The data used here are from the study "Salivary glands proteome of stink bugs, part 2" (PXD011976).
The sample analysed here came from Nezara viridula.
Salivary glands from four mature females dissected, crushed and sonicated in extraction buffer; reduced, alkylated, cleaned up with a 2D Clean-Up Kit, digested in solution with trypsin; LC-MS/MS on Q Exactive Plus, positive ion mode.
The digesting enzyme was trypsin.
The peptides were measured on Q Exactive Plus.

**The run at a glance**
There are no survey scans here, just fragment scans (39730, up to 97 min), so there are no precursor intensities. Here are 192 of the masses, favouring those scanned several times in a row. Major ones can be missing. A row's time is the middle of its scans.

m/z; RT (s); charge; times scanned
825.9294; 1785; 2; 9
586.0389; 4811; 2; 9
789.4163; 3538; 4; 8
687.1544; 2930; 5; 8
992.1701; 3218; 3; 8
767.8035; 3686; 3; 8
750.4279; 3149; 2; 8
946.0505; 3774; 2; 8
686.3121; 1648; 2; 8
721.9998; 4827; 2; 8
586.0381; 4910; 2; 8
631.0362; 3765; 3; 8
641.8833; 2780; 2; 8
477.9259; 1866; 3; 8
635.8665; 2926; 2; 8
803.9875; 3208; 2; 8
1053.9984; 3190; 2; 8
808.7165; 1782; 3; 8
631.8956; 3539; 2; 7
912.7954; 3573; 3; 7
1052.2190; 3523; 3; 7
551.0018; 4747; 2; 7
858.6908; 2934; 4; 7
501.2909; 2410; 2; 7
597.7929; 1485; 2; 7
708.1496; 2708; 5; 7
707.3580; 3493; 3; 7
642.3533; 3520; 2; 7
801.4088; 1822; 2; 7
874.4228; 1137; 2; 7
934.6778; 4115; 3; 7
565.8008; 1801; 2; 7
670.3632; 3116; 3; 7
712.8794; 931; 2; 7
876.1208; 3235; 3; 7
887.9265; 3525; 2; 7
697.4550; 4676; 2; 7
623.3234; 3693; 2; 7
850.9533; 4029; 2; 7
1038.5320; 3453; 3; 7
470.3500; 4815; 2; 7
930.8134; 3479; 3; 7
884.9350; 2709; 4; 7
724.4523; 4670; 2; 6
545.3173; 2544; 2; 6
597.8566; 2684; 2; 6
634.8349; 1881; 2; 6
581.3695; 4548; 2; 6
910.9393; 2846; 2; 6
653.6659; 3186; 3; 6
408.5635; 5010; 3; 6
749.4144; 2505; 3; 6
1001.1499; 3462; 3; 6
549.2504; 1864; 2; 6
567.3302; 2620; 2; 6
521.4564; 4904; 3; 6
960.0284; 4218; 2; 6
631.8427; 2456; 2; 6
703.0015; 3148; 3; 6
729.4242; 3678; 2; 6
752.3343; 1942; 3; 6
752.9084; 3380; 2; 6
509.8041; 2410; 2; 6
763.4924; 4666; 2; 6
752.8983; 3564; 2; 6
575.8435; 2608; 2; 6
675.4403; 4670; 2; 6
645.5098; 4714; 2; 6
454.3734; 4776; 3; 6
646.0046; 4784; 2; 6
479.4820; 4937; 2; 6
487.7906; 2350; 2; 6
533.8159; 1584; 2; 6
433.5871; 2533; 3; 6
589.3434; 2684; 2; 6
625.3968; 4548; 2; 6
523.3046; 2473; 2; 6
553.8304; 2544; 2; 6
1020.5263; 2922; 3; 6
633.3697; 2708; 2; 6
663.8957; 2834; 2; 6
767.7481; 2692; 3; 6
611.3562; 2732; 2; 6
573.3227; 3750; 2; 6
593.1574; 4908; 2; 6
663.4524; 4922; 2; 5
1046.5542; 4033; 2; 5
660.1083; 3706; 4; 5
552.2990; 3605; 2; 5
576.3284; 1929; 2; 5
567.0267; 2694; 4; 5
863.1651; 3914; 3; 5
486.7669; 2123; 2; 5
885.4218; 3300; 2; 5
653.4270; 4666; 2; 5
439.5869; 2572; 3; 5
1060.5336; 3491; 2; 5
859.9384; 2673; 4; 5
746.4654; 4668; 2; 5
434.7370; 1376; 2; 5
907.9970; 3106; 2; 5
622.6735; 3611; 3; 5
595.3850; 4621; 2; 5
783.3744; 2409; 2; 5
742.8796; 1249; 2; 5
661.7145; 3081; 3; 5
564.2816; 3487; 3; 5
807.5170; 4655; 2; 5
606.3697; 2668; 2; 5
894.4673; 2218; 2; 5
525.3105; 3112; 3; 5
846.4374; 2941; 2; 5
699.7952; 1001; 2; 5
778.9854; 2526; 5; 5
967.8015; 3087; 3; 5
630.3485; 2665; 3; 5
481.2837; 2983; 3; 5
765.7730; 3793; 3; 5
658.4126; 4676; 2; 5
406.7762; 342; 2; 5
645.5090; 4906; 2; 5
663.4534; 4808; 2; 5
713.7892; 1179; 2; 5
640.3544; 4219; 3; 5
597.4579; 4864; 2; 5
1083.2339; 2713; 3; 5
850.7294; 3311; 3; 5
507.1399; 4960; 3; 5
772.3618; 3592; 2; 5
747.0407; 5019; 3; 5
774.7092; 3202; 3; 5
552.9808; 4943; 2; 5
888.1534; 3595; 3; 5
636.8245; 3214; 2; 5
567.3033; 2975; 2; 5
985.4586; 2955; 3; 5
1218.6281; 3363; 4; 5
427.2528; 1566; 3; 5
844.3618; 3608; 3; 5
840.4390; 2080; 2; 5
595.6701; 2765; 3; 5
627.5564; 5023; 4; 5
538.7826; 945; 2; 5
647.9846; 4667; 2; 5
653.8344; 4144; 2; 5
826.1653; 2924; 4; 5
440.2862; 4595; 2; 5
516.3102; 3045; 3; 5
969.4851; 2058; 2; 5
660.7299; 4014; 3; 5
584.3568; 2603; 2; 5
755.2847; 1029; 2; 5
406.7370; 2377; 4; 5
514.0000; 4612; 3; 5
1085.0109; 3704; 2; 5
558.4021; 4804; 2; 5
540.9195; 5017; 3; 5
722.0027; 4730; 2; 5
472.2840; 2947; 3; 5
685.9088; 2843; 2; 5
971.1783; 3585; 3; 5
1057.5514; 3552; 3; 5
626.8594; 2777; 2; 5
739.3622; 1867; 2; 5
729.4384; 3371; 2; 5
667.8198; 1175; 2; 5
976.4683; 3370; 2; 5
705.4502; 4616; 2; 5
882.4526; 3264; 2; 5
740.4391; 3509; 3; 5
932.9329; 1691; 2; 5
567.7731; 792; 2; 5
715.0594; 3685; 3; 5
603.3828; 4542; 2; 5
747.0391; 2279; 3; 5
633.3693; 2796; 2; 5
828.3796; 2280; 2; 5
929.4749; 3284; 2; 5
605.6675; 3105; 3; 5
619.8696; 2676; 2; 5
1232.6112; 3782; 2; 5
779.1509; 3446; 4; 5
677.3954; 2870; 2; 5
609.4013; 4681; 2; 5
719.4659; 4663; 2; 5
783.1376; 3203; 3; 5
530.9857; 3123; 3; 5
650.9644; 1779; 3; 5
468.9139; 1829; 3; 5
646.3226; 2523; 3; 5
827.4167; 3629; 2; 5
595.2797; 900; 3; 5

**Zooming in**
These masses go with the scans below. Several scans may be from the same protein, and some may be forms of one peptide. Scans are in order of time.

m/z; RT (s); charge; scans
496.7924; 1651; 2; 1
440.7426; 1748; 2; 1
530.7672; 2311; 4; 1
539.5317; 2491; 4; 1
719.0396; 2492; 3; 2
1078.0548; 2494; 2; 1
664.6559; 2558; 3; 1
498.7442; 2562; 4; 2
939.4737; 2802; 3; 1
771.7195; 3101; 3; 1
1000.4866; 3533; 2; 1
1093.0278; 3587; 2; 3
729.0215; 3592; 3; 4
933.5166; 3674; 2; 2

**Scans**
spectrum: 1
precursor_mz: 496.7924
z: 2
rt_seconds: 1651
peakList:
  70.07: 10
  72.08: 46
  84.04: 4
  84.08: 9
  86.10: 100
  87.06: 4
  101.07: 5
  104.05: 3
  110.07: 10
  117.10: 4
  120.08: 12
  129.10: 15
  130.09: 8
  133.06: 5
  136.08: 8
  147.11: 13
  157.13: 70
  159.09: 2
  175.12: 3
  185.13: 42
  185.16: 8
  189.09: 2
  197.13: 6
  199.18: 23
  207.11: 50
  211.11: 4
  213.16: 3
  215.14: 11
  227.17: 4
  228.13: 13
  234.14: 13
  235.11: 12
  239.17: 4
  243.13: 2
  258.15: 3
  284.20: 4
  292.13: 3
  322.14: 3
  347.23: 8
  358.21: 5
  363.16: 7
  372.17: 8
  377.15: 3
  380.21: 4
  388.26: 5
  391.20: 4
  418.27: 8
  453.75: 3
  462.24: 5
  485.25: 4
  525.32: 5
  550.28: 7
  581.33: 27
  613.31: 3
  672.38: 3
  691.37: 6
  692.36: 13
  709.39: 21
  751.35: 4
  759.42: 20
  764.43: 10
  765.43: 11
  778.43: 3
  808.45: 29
Peptide candidates: {"ALVQYALSK": "99%"}
Marked peaks: 72.08 imm(V); 84.04 imm(Q-NH3); 84.08 imm(K-NH3); 86.10 imm(L/I); 101.07 imm(Q); 129.10 y1-H2O; 130.09 y1-NH3; 136.08 imm(Y); 147.11 y1; 157.13 a2; 185.13 b2; 185.16 internal LV-CO; 207.11 internal YA-CO; 213.16 internal LV; 228.13 internal VQ; 234.14 y2; 235.11 internal YA; 284.20 b3; 292.13 internal QY; 347.23 y3; 363.16 internal QYA; 391.20 internal VQY; 418.27 y4; 462.24 internal VQYA; 581.33 y5; 691.37 y6-H2O; 692.36 y6-NH3; 709.39 y6; 808.45 y7

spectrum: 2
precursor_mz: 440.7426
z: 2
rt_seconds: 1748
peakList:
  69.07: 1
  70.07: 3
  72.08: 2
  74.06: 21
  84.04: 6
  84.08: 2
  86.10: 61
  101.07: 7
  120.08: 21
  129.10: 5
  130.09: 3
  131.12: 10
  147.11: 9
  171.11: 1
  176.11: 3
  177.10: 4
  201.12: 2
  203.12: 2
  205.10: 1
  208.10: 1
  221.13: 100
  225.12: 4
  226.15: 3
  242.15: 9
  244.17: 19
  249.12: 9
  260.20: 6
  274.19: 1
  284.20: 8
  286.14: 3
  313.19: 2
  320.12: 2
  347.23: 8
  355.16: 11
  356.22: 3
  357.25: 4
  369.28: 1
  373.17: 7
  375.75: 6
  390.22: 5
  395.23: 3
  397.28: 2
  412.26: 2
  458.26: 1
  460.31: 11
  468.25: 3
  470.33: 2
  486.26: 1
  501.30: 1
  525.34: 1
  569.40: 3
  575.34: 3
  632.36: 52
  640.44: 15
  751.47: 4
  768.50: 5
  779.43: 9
Peptide candidates: {"TFGDISIK": "99%"}
Marked peaks: 74.06 a1; 84.08 imm(K-NH3); 86.10 imm(L/I); 120.08 imm(F); 129.10 y1-H2O; 130.09 y1-NH3; 147.11 y1; 177.10 internal FG-CO; 201.12 internal IS; 205.10 internal FG; 221.13 a2; 249.12 b2; 260.20 y2; 286.14 internal GDI; 320.12 internal FGD; 347.23 y3; 373.17 internal GDIS; 390.22 y7++; 460.31 y4; 575.34 y5; 632.36 y6; 779.43 y7

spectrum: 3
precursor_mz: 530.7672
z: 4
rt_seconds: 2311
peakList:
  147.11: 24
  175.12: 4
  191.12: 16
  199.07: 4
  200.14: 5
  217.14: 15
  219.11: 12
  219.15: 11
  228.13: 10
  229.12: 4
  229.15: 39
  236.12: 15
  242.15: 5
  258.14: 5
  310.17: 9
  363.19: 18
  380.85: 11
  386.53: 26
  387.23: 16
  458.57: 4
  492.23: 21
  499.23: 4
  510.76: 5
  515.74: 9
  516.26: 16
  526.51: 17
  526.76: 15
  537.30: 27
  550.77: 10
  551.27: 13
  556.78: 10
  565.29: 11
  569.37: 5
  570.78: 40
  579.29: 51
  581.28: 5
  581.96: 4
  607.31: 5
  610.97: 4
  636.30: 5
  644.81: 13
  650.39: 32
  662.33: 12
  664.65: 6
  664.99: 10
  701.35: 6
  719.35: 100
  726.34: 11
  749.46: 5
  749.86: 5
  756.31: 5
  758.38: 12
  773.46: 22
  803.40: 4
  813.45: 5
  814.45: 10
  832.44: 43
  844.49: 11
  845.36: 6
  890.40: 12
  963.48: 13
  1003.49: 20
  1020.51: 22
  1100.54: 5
Peptide candidates: {"KYSHYDLIHMIGGIESEK": "99%"}
Marked peaks: 147.11 y1; 228.13 internal IGG; 229.12 internal DL; 258.14 y2-H2O; 363.19 y3; 386.53 b9+++; 492.23 y4; 499.23 b4-NH3; 510.76 b8++; 516.26 b4; 526.51 precursor-NH3++++; 526.76 precursor-NH3++++ isotope; 550.77 y10++; 551.27 y10++ isotope; 570.78 b9-NH3++; 579.29 b9++; 581.28 y15+++; 607.31 y11++; 636.30 b10-NH3++; 644.81 b10++; 662.33 y6; 664.65 y17+++; 664.99 y17+++ isotope; 701.35 b11++; 719.35 y7; 749.86 b13-NH3++; 758.38 b13++; 832.44 y8; 890.40 b7-NH3; 963.48 y9; 1003.49 b8-NH3; 1020.51 b8; 1100.54 y10

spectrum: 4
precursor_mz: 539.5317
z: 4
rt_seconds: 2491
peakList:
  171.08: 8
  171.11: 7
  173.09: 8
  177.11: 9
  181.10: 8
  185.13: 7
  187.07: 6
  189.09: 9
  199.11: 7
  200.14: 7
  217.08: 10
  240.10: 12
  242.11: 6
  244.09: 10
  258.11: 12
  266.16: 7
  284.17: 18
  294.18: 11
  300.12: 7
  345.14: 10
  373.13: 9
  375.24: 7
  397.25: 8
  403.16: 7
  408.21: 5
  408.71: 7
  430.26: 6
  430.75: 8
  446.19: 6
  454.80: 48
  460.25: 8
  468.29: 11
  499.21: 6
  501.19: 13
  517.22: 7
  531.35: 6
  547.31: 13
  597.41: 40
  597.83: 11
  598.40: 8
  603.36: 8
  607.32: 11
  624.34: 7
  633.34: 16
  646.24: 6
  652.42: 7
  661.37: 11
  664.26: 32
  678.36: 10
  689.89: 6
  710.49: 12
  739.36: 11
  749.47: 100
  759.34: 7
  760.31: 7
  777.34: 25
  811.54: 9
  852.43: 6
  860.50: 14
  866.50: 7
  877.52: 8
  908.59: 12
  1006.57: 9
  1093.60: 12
Peptide candidates: {"GGEEQYLIATSEQPLAALHK": "99%"}
Marked peaks: 171.08 internal TS-H2O; 173.09 internal AT; 185.13 internal IA; 187.07 internal GE; 189.09 internal TS; 217.08 internal SE; 240.10 internal EQ-H2O; 244.09 b3; 258.11 internal EQ; 266.16 y2-H2O; 284.17 y2; 345.14 a4; 373.13 b4; 375.24 y7++; 397.25 y3; 430.75 y8-NH3++; 446.19 internal TSEQ; 468.29 y4; 501.19 b5; 547.31 y10++; 597.83 y11++; 603.36 internal PLAALH; 624.34 y12-H2O++; 633.34 y12++; 646.24 b6-H2O; 652.42 y6; 664.26 b6; 689.89 y13++; 749.47 y7; 759.34 b7-H2O; 760.31 b7-NH3; 777.34 b7; 860.50 y8-NH3; 877.52 y8; 1006.57 y9; 1093.60 y10

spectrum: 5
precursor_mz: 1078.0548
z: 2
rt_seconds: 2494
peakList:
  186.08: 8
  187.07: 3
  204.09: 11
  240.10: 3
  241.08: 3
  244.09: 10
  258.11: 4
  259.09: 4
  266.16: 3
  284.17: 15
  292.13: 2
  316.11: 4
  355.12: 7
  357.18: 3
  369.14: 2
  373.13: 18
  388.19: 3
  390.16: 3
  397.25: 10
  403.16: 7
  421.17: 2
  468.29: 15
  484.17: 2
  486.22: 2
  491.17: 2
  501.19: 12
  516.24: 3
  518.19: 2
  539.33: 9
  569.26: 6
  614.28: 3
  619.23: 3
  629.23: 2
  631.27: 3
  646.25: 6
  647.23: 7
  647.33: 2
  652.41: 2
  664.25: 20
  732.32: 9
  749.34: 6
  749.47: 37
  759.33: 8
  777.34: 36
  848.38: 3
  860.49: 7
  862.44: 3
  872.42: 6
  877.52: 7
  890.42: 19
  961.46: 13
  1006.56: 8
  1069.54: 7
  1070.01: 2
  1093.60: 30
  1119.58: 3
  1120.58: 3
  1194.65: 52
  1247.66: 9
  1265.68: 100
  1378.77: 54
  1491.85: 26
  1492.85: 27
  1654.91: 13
The same neutral mass as scan 4, in a different charge state and at about the same time. The peaks in common include scan 4's y2, y3, y4, y6, y7, y8, y9 and y10.
Peptide candidates: {"GGEEQYLIATSEQPLAALHK": "99%"}
Marked peaks: 187.07 internal GE; 240.10 internal EQ-H2O; 241.08 internal EE-H2O; 244.09 b3; 258.11 internal EQ; 259.09 internal EE; 266.16 y2-H2O; 284.17 y2; 292.13 internal QY; 316.11 internal GEE; 355.12 b4-H2O; 373.13 b4; 397.25 y3; 403.16 internal EQY-H2O; 421.17 internal EQY; 468.29 y4; 484.17 b5-NH3; 501.19 b5; 539.33 y5; 646.25 b6-H2O; 647.23 b6-NH3; 652.41 y6; 664.25 b6; 749.34 a7; 749.47 y7; 759.33 b7-H2O; 777.34 b7; 860.49 y8-NH3; 872.42 b8-H2O; 877.52 y8; 890.42 b8; 961.46 b9; 1006.56 y9; 1069.54 precursor-NH3++; 1093.60 y10; 1194.65 y11; 1247.66 y12-H2O; 1265.68 y12; 1378.77 y13; 1491.85 y14; 1492.85 y14 isotope; 1654.91 y15

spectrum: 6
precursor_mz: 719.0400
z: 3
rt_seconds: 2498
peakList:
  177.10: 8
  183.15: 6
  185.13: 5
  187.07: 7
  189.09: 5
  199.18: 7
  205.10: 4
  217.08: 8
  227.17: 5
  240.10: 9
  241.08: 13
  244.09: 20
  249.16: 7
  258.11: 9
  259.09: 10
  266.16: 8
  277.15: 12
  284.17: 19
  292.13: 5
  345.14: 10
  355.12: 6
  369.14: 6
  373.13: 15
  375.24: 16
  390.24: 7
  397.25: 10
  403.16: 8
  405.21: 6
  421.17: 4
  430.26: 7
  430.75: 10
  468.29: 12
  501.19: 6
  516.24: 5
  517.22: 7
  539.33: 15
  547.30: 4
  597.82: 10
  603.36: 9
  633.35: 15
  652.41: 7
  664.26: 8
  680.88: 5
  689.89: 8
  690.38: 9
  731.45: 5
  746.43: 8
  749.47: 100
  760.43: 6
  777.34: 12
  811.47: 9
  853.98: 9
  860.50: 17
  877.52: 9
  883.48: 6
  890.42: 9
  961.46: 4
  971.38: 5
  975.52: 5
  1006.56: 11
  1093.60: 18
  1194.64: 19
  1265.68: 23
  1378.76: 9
The same neutral mass as scan 4, in a different charge state and at about the same time. Shared peaks include scan 4's y7++, y8, y9, y10, y10++, y11++, y12++ and y13++.
Peptide candidates: {"GGEEQYLIATSEQPLAALHK": "99%"}
Marked peaks: 185.13 internal IA; 187.07 internal GE; 189.09 internal TS; 199.18 internal LI-CO; 217.08 internal SE; 227.17 internal LI; 240.10 internal EQ-H2O; 241.08 internal EE-H2O; 244.09 b3; 249.16 internal YL-CO; 258.11 internal EQ; 259.09 internal EE; 266.16 y2-H2O; 277.15 internal YL; 284.17 y2; 292.13 internal QY; 345.14 a4; 355.12 b4-H2O; 373.13 b4; 375.24 y7++; 390.24 internal YLI; 397.25 y3; 403.16 internal EQY-H2O; 405.21 internal QYL; 421.17 internal EQY; 430.75 y8-NH3++; 468.29 y4; 501.19 b5; 539.33 y5; 547.30 y10++; 597.82 y11++; 603.36 internal PLAALH; 633.35 y12++; 652.41 y6; 664.26 b6; 680.88 y13-H2O++; 689.89 y13++; 746.43 y14++; 749.47 y7; 777.34 b7; 860.50 y8-NH3; 877.52 y8; 883.48 y16-NH3++; 890.42 b8; 961.46 b9; 1006.56 y9; 1093.60 y10; 1194.64 y11; 1265.68 y12; 1378.76 y13

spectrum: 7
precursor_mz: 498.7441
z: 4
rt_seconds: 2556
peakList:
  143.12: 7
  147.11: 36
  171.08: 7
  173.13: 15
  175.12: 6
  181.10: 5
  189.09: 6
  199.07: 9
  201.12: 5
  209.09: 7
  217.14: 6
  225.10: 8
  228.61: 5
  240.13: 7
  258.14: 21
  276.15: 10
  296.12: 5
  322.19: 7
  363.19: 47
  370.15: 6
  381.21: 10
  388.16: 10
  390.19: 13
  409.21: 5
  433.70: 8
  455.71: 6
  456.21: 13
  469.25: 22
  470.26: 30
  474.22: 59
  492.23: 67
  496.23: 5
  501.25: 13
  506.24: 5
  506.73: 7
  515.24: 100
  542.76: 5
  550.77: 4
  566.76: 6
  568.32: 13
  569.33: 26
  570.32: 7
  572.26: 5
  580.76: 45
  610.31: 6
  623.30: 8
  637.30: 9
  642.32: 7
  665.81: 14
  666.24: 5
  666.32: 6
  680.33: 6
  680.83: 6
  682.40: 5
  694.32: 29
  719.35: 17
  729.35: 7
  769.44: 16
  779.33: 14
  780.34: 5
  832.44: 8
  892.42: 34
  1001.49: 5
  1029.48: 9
Relative to scan 3, the neutral mass is about 128.09 Da lighter. The peaks in common include that scan's y1, y3, y4, y7, y8 and y10++. Moved by the same mass, divided by the ion's charge: that scan's b4 to 388.16 (b3 here), b8 to 892.42 (b7 here), b9++ to 515.24 (b8++ here), b10++ to 580.76 (b9++ here), b11++ to 637.30 (b10++ here).
Peptide candidates: {"YSHYDLIHMIGGIESEK": "99%"}
Marked peaks: 147.11 y1; 225.10 internal SH; 258.14 y2-H2O; 276.15 y2; 363.19 y3; 370.15 b3-H2O; 388.16 b3; 474.22 y4-H2O; 492.23 y4; 506.24 b8-H2O++; 515.24 b8++; 550.77 y10++; 580.76 b9++; 610.31 y16+++; 637.30 b10++; 665.81 b11++; 666.24 b5; 694.32 b12++; 719.35 y7; 779.33 b6; 832.44 y8; 892.42 b7; 1001.49 a8; 1029.48 b8

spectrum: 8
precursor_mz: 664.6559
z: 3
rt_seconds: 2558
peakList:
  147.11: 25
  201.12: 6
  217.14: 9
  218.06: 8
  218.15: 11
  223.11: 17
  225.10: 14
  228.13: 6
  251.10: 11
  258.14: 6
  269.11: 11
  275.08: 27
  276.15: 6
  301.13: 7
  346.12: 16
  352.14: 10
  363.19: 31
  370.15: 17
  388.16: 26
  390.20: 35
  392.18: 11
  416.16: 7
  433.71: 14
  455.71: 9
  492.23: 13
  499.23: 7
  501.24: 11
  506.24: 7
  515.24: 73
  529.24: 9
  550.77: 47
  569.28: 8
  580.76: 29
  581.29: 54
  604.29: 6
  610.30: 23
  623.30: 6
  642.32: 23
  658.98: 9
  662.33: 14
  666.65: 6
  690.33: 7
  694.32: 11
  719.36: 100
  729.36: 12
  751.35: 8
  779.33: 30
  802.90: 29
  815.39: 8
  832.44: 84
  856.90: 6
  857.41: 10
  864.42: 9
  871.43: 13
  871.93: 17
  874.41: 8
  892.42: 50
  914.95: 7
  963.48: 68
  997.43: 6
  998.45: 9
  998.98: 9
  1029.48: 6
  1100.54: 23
The same neutral mass as scan 7, at another charge and at about the same time. Recurring here: that scan's y1, y2, y3, y4, y7, y8, y10++ and y16+++.
Peptide candidates: {"YSHYDLIHMIGGIESEK": "99%"}
Marked peaks: 147.11 y1; 223.11 a2; 225.10 internal SH; 228.13 internal IGG; 251.10 b2; 258.14 y2-H2O; 269.11 internal HM; 276.15 y2; 301.13 internal HY; 363.19 y3; 370.15 b3-H2O; 388.16 b3; 392.18 internal YDL; 416.16 internal HYD; 492.23 y4; 506.24 b8-H2O++; 515.24 b8++; 529.24 internal HYDL; 550.77 y10++; 580.76 b9++; 581.29 y15+++; 610.30 y16+++; 658.98 precursor-NH3+++; 662.33 y6; 694.32 b12++; 719.36 y7; 779.33 b6; 802.90 y14++; 815.39 b14++; 832.44 y8; 864.42 a7; 871.43 y15++; 871.93 y15++ isotope; 874.41 b7-H2O; 892.42 b7; 914.95 y16++; 963.48 y9; 1029.48 b8; 1100.54 y10

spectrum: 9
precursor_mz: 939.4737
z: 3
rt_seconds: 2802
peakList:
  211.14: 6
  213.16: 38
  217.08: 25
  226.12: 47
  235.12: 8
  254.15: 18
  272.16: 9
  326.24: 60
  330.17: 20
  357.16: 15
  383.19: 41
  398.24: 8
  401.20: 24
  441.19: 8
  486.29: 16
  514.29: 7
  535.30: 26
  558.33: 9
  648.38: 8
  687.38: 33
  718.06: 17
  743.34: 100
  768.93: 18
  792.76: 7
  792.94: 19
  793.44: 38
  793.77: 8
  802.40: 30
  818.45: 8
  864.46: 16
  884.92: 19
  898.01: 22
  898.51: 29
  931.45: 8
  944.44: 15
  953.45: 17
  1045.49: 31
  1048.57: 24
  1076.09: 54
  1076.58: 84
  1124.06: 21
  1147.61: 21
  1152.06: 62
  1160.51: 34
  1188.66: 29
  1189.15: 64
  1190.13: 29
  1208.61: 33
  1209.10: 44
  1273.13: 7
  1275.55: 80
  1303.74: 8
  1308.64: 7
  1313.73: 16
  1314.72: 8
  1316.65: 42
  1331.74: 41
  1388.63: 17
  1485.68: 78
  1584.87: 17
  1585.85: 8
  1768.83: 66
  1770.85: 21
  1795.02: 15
Peptide candidates: {"ALSELGNLLHPSVPIN[+0.9840]DNEDENAVVR": "99%"}
Marked peaks: 211.14 internal PI; 217.08 internal SE; 235.12 internal HP; 254.15 b3-H2O; 272.16 b3; 330.17 internal LSE; 383.19 b4-H2O; 398.24 internal LGNL; 401.20 b4; 441.19 internal PIN[+0.9840]D; 486.29 a5; 514.29 b5; 558.33 y5; 687.38 y6; 743.34 y13++; 802.40 y7; 884.92 y16++; 931.45 y8; 944.44 y17-H2O++; 953.45 y17++; 1045.49 y9; 1048.57 b10; 1152.06 y21++; 1160.51 y10; 1208.61 y22++; 1273.13 y23++; 1275.55 y11; 1303.74 a13; 1313.73 b13-H2O; 1316.65 y24++; 1331.74 b13; 1388.63 y12; 1485.68 y13; 1768.83 y16

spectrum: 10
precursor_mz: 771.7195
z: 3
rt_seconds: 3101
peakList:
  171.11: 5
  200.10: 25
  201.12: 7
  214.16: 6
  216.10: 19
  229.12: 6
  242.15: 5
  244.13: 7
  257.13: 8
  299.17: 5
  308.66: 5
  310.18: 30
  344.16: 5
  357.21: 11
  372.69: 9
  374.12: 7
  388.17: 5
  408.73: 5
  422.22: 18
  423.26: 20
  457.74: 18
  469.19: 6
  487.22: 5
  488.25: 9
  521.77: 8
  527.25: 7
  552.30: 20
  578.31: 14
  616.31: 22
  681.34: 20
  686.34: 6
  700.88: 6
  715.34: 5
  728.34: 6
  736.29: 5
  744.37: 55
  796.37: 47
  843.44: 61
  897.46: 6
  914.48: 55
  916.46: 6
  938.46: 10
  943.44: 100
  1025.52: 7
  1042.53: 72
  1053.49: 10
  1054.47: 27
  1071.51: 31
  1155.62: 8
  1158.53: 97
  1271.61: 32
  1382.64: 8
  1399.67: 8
Peptide candidates: {"KDIMQQVAQLSQFDEELYK": "99%"}
Marked peaks: 171.11 internal VA; 200.10 internal AQ; 201.12 internal LS; 214.16 internal QL-CO; 216.10 internal SQ; 229.12 internal DI; 242.15 internal QL; 244.13 b2; 257.13 internal QQ; 299.17 internal QVA; 308.66 b5++; 310.18 y2; 357.21 b3; 372.69 b6++; 374.12 internal DEE; 388.17 internal MQQ; 422.22 b7++; 423.26 y3; 457.74 b8++; 488.25 b4; 521.77 b9++; 527.25 y8-H2O++; 552.30 y4; 578.31 b10++; 616.31 b5; 681.34 y5; 744.37 b6; 796.37 y6; 843.44 b7; 914.48 b8; 943.44 y7; 1042.53 b9; 1053.49 y8-H2O; 1054.47 y8-NH3; 1071.51 y8; 1155.62 b10; 1158.53 y9; 1271.61 y10; 1382.64 y11-NH3; 1399.67 y11

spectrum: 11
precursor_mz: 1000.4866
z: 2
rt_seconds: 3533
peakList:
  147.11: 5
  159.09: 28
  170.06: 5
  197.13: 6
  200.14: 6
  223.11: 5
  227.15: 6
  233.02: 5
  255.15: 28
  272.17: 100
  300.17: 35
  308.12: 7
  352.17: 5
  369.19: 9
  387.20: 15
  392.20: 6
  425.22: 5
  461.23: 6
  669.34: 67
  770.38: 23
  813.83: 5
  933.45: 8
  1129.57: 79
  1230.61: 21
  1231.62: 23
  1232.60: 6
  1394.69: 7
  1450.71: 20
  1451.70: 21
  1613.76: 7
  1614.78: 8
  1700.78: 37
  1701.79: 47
Peptide candidates: {"WISYGYTPVYTPFFMK": "99%"}
Marked peaks: 147.11 y1; 159.09 imm(W); 197.13 internal PV; 272.17 a2; 300.17 b2; 308.12 internal SYG; 369.19 b3-H2O; 387.20 b3; 392.20 internal PFF; 425.22 y3; 461.23 internal YTPV; 669.34 y5; 770.38 y6; 933.45 y7; 1129.57 y9; 1230.61 y10; 1231.62 y10 isotope; 1450.71 y12; 1613.76 y13; 1700.78 y14; 1701.79 y14 isotope

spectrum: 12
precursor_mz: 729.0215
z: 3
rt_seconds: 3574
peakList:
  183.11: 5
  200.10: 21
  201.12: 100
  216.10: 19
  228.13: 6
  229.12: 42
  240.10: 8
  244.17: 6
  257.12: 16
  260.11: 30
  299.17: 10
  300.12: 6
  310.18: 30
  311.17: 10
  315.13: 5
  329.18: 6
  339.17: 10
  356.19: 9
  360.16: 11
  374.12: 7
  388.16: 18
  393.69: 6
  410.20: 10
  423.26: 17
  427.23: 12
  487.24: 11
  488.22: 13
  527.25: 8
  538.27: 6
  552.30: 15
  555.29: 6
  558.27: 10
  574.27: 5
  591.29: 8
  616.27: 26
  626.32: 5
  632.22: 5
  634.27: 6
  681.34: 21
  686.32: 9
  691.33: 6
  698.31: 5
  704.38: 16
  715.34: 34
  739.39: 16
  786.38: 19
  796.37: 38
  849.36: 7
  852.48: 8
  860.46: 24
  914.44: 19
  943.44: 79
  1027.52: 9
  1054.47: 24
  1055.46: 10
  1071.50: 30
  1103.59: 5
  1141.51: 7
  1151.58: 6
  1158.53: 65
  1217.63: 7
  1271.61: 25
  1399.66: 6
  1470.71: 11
Relative to scan 10, the neutral mass is about 128.09 Da lighter. The peaks in common include that scan's y4, y5, y6, y7, y8, y9, y10 and y11. Moved by the same mass: that scan's b3 to 229.12 (b2 here), b4 to 360.16 (b3 here), b5 to 488.22 (b4 here), b6 to 616.27 (b5 here), b7 to 715.34 (b6 here).
Peptide candidates: {"DIMQQVAQLSQFDEELYK": "99%"}
Marked peaks: 200.10 internal AQ; 201.12 a2; 216.10 internal SQ; 228.13 internal QV; 229.12 b2; 257.12 internal QQ; 260.11 internal MQ; 299.17 internal QVA; 310.18 y2; 311.17 internal QLS-H2O; 329.18 internal QLS; 356.19 internal QQV; 360.16 b3; 388.16 internal MQQ; 423.26 y3; 427.23 internal QQVA; 488.22 b4; 527.25 y8-H2O++; 552.30 y4; 616.27 b5; 681.34 y5; 691.33 y11-H2O++; 698.31 b6-NH3; 715.34 b6; 786.38 b7; 796.37 y6; 914.44 b8; 943.44 y7; 1027.52 b9; 1054.47 y8-NH3; 1071.50 y8; 1158.53 y9; 1271.61 y10; 1399.66 y11; 1470.71 y12
Probable co-eluting peptide: IPEVTQALSETVANQINSGVGVIQQGMK (4+), giving 591.29 y5; 704.38 y6; 739.39 b7; 852.48 b8; 860.46 y8; 1217.63 y12

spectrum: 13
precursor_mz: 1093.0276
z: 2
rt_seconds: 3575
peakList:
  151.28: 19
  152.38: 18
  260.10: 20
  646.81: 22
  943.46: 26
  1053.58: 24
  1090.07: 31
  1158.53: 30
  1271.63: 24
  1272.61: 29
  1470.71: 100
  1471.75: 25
The same neutral mass as scan 12, in a different charge state and at about the same time. Shared peaks include that scan's y7, y9, y10 and y12.
Peptide candidates: {"DIMQQVAQLSQFDEELYK": "60%"}
Marked peaks: 943.46 y7; 1158.53 y9; 1271.63 y10; 1470.71 y12

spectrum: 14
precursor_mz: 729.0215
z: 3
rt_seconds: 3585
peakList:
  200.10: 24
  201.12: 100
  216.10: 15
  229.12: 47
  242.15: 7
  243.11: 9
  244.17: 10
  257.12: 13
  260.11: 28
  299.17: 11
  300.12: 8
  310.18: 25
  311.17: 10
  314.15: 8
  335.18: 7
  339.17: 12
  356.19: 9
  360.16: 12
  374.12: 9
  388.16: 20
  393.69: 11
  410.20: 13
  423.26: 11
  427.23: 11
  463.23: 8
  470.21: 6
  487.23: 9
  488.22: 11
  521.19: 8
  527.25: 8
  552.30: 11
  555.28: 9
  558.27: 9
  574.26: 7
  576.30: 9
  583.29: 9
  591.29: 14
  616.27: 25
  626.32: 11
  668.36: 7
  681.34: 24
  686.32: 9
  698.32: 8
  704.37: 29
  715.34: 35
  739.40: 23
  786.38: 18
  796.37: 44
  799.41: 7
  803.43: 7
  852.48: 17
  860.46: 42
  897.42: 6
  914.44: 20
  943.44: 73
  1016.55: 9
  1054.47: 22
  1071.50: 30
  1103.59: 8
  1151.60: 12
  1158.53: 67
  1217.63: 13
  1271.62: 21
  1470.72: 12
The same precursor as scan 12 and at about the same time. Recurring here: that scan's y4, y5, y6, y7, y8, y9, y10 and y12.
Peptide candidates: {"DIMQQVAQLSQFDEELYK": "99%"}
Marked peaks: 200.10 internal AQ; 201.12 a2; 216.10 internal SQ; 229.12 b2; 242.15 internal QL; 257.12 internal QQ; 260.11 internal MQ; 299.17 internal QVA; 310.18 y2; 356.19 internal QQV; 360.16 b3; 374.12 internal DEE; 388.16 internal MQQ; 423.26 y3; 470.21 b4-H2O; 487.23 internal MQQV; 488.22 b4; 521.19 internal FDEE; 527.25 y8-H2O++; 552.30 y4; 616.27 b5; 681.34 y5; 698.32 b6-NH3; 715.34 b6; 786.38 b7; 796.37 y6; 897.42 b8-NH3; 914.44 b8; 943.44 y7; 1054.47 y8-NH3; 1071.50 y8; 1158.53 y9; 1271.62 y10; 1470.72 y12
Probable co-eluting peptide: IPEVTQALSETVANQINSGVGVIQQGMK (4+), giving 335.18 y3; 463.23 y4; 591.29 y5; 668.36 b6; 704.37 y6; 739.40 b7; 852.48 b8; 860.46 y8; 1103.59 y11; 1217.63 y12

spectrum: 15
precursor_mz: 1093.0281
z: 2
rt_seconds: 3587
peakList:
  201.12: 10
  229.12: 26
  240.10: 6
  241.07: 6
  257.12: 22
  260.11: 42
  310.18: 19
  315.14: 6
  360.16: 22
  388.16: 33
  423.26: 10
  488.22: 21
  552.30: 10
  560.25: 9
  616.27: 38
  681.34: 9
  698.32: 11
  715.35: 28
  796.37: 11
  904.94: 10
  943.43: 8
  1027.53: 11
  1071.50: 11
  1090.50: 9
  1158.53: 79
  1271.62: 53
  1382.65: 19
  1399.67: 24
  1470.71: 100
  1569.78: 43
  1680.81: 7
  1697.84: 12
Same neutral mass as scan 12, in a different charge state and at about the same time. The peaks in common include that scan's y5, y6, y7, y8, y9, y10, y11 and y12.
Peptide candidates: {"DIMQQVAQLSQFDEELYK": "99%"}
Marked peaks: 201.12 a2; 229.12 b2; 257.12 internal QQ; 260.11 internal MQ; 310.18 y2; 360.16 b3; 388.16 internal MQQ; 423.26 y3; 488.22 b4; 552.30 y4; 616.27 b5; 681.34 y5; 698.32 b6-NH3; 715.35 b6; 796.37 y6; 904.94 y15-NH3++; 943.43 y7; 1027.53 b9; 1071.50 y8; 1158.53 y9; 1271.62 y10; 1382.65 y11-NH3; 1399.67 y11; 1470.71 y12; 1569.78 y13; 1680.81 y14-NH3; 1697.84 y14

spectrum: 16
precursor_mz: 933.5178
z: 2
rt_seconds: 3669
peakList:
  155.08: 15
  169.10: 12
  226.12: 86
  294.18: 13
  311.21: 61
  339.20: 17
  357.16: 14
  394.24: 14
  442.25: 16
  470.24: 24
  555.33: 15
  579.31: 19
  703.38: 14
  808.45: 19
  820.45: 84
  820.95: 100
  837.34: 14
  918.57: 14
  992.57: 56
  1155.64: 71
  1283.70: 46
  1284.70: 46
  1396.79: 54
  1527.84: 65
Peptide candidates: {"GPAIMLQYALVQYALSK": "99%"}
Marked peaks: 155.08 b2; 169.10 internal PA; 226.12 b3; 311.21 a4; 339.20 b4; 442.25 a5; 470.24 b5; 808.45 y7; 820.95 y14++; 992.57 y9; 1155.64 y10; 1283.70 y11; 1284.70 y11 isotope; 1396.79 y12; 1527.84 y13

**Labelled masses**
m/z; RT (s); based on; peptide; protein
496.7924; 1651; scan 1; ALVQYALSK; serine--tRNA ligase (A0A9P0HH46)
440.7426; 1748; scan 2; TFGDISIK; serine--tRNA ligase (A0A9P0HH46)
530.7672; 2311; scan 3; KYSHYDLIHMIGGIESEK; serine--tRNA ligase (A0A9P0HH46)
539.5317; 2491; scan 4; GGEEQYLIATSEQPLAALHK; serine--tRNA ligase (A0A9P0HH46)
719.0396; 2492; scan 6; GGEEQYLIATSEQPLAALHK; serine--tRNA ligase (A0A9P0HH46)
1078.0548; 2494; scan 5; GGEEQYLIATSEQPLAALHK; serine--tRNA ligase (A0A9P0HH46)
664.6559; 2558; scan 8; YSHYDLIHMIGGIESEK; serine--tRNA ligase (A0A9P0HH46)
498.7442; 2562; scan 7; YSHYDLIHMIGGIESEK; serine--tRNA ligase (A0A9P0HH46)
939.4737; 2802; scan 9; ALSELGNLLHPSVPIN[+0.9840]DNEDENAVVR; serine--tRNA ligase (A0A9P0HH46)
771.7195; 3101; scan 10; KDIMQQVAQLSQFDEELYK; serine--tRNA ligase (A0A9P0HH46)
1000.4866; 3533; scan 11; WISYGYTPVYTPFFMK; serine--tRNA ligase (A0A9P0HH46)
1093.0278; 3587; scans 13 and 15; DIMQQVAQLSQFDEELYK; serine--tRNA ligase (A0A9P0HH46)
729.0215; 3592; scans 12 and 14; DIMQQVAQLSQFDEELYK; serine--tRNA ligase (A0A9P0HH46)
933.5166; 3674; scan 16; GPAIMLQYALVQYALSK; serine--tRNA ligase (A0A9P0HH46)

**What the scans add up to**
- Scans 1, 2, 3, 4, 5, 6, 7, 8, 9, 10, 11, 12, 14, 15 and 16: 10 peptides of serine--tRNA ligase (NEZAVI_LOCUS10648, A0A9P0HH46). These scans cover residues 218-251, 253-270, 284-335 and 340-359 of its 578 residues. Scan 13 may belong here too.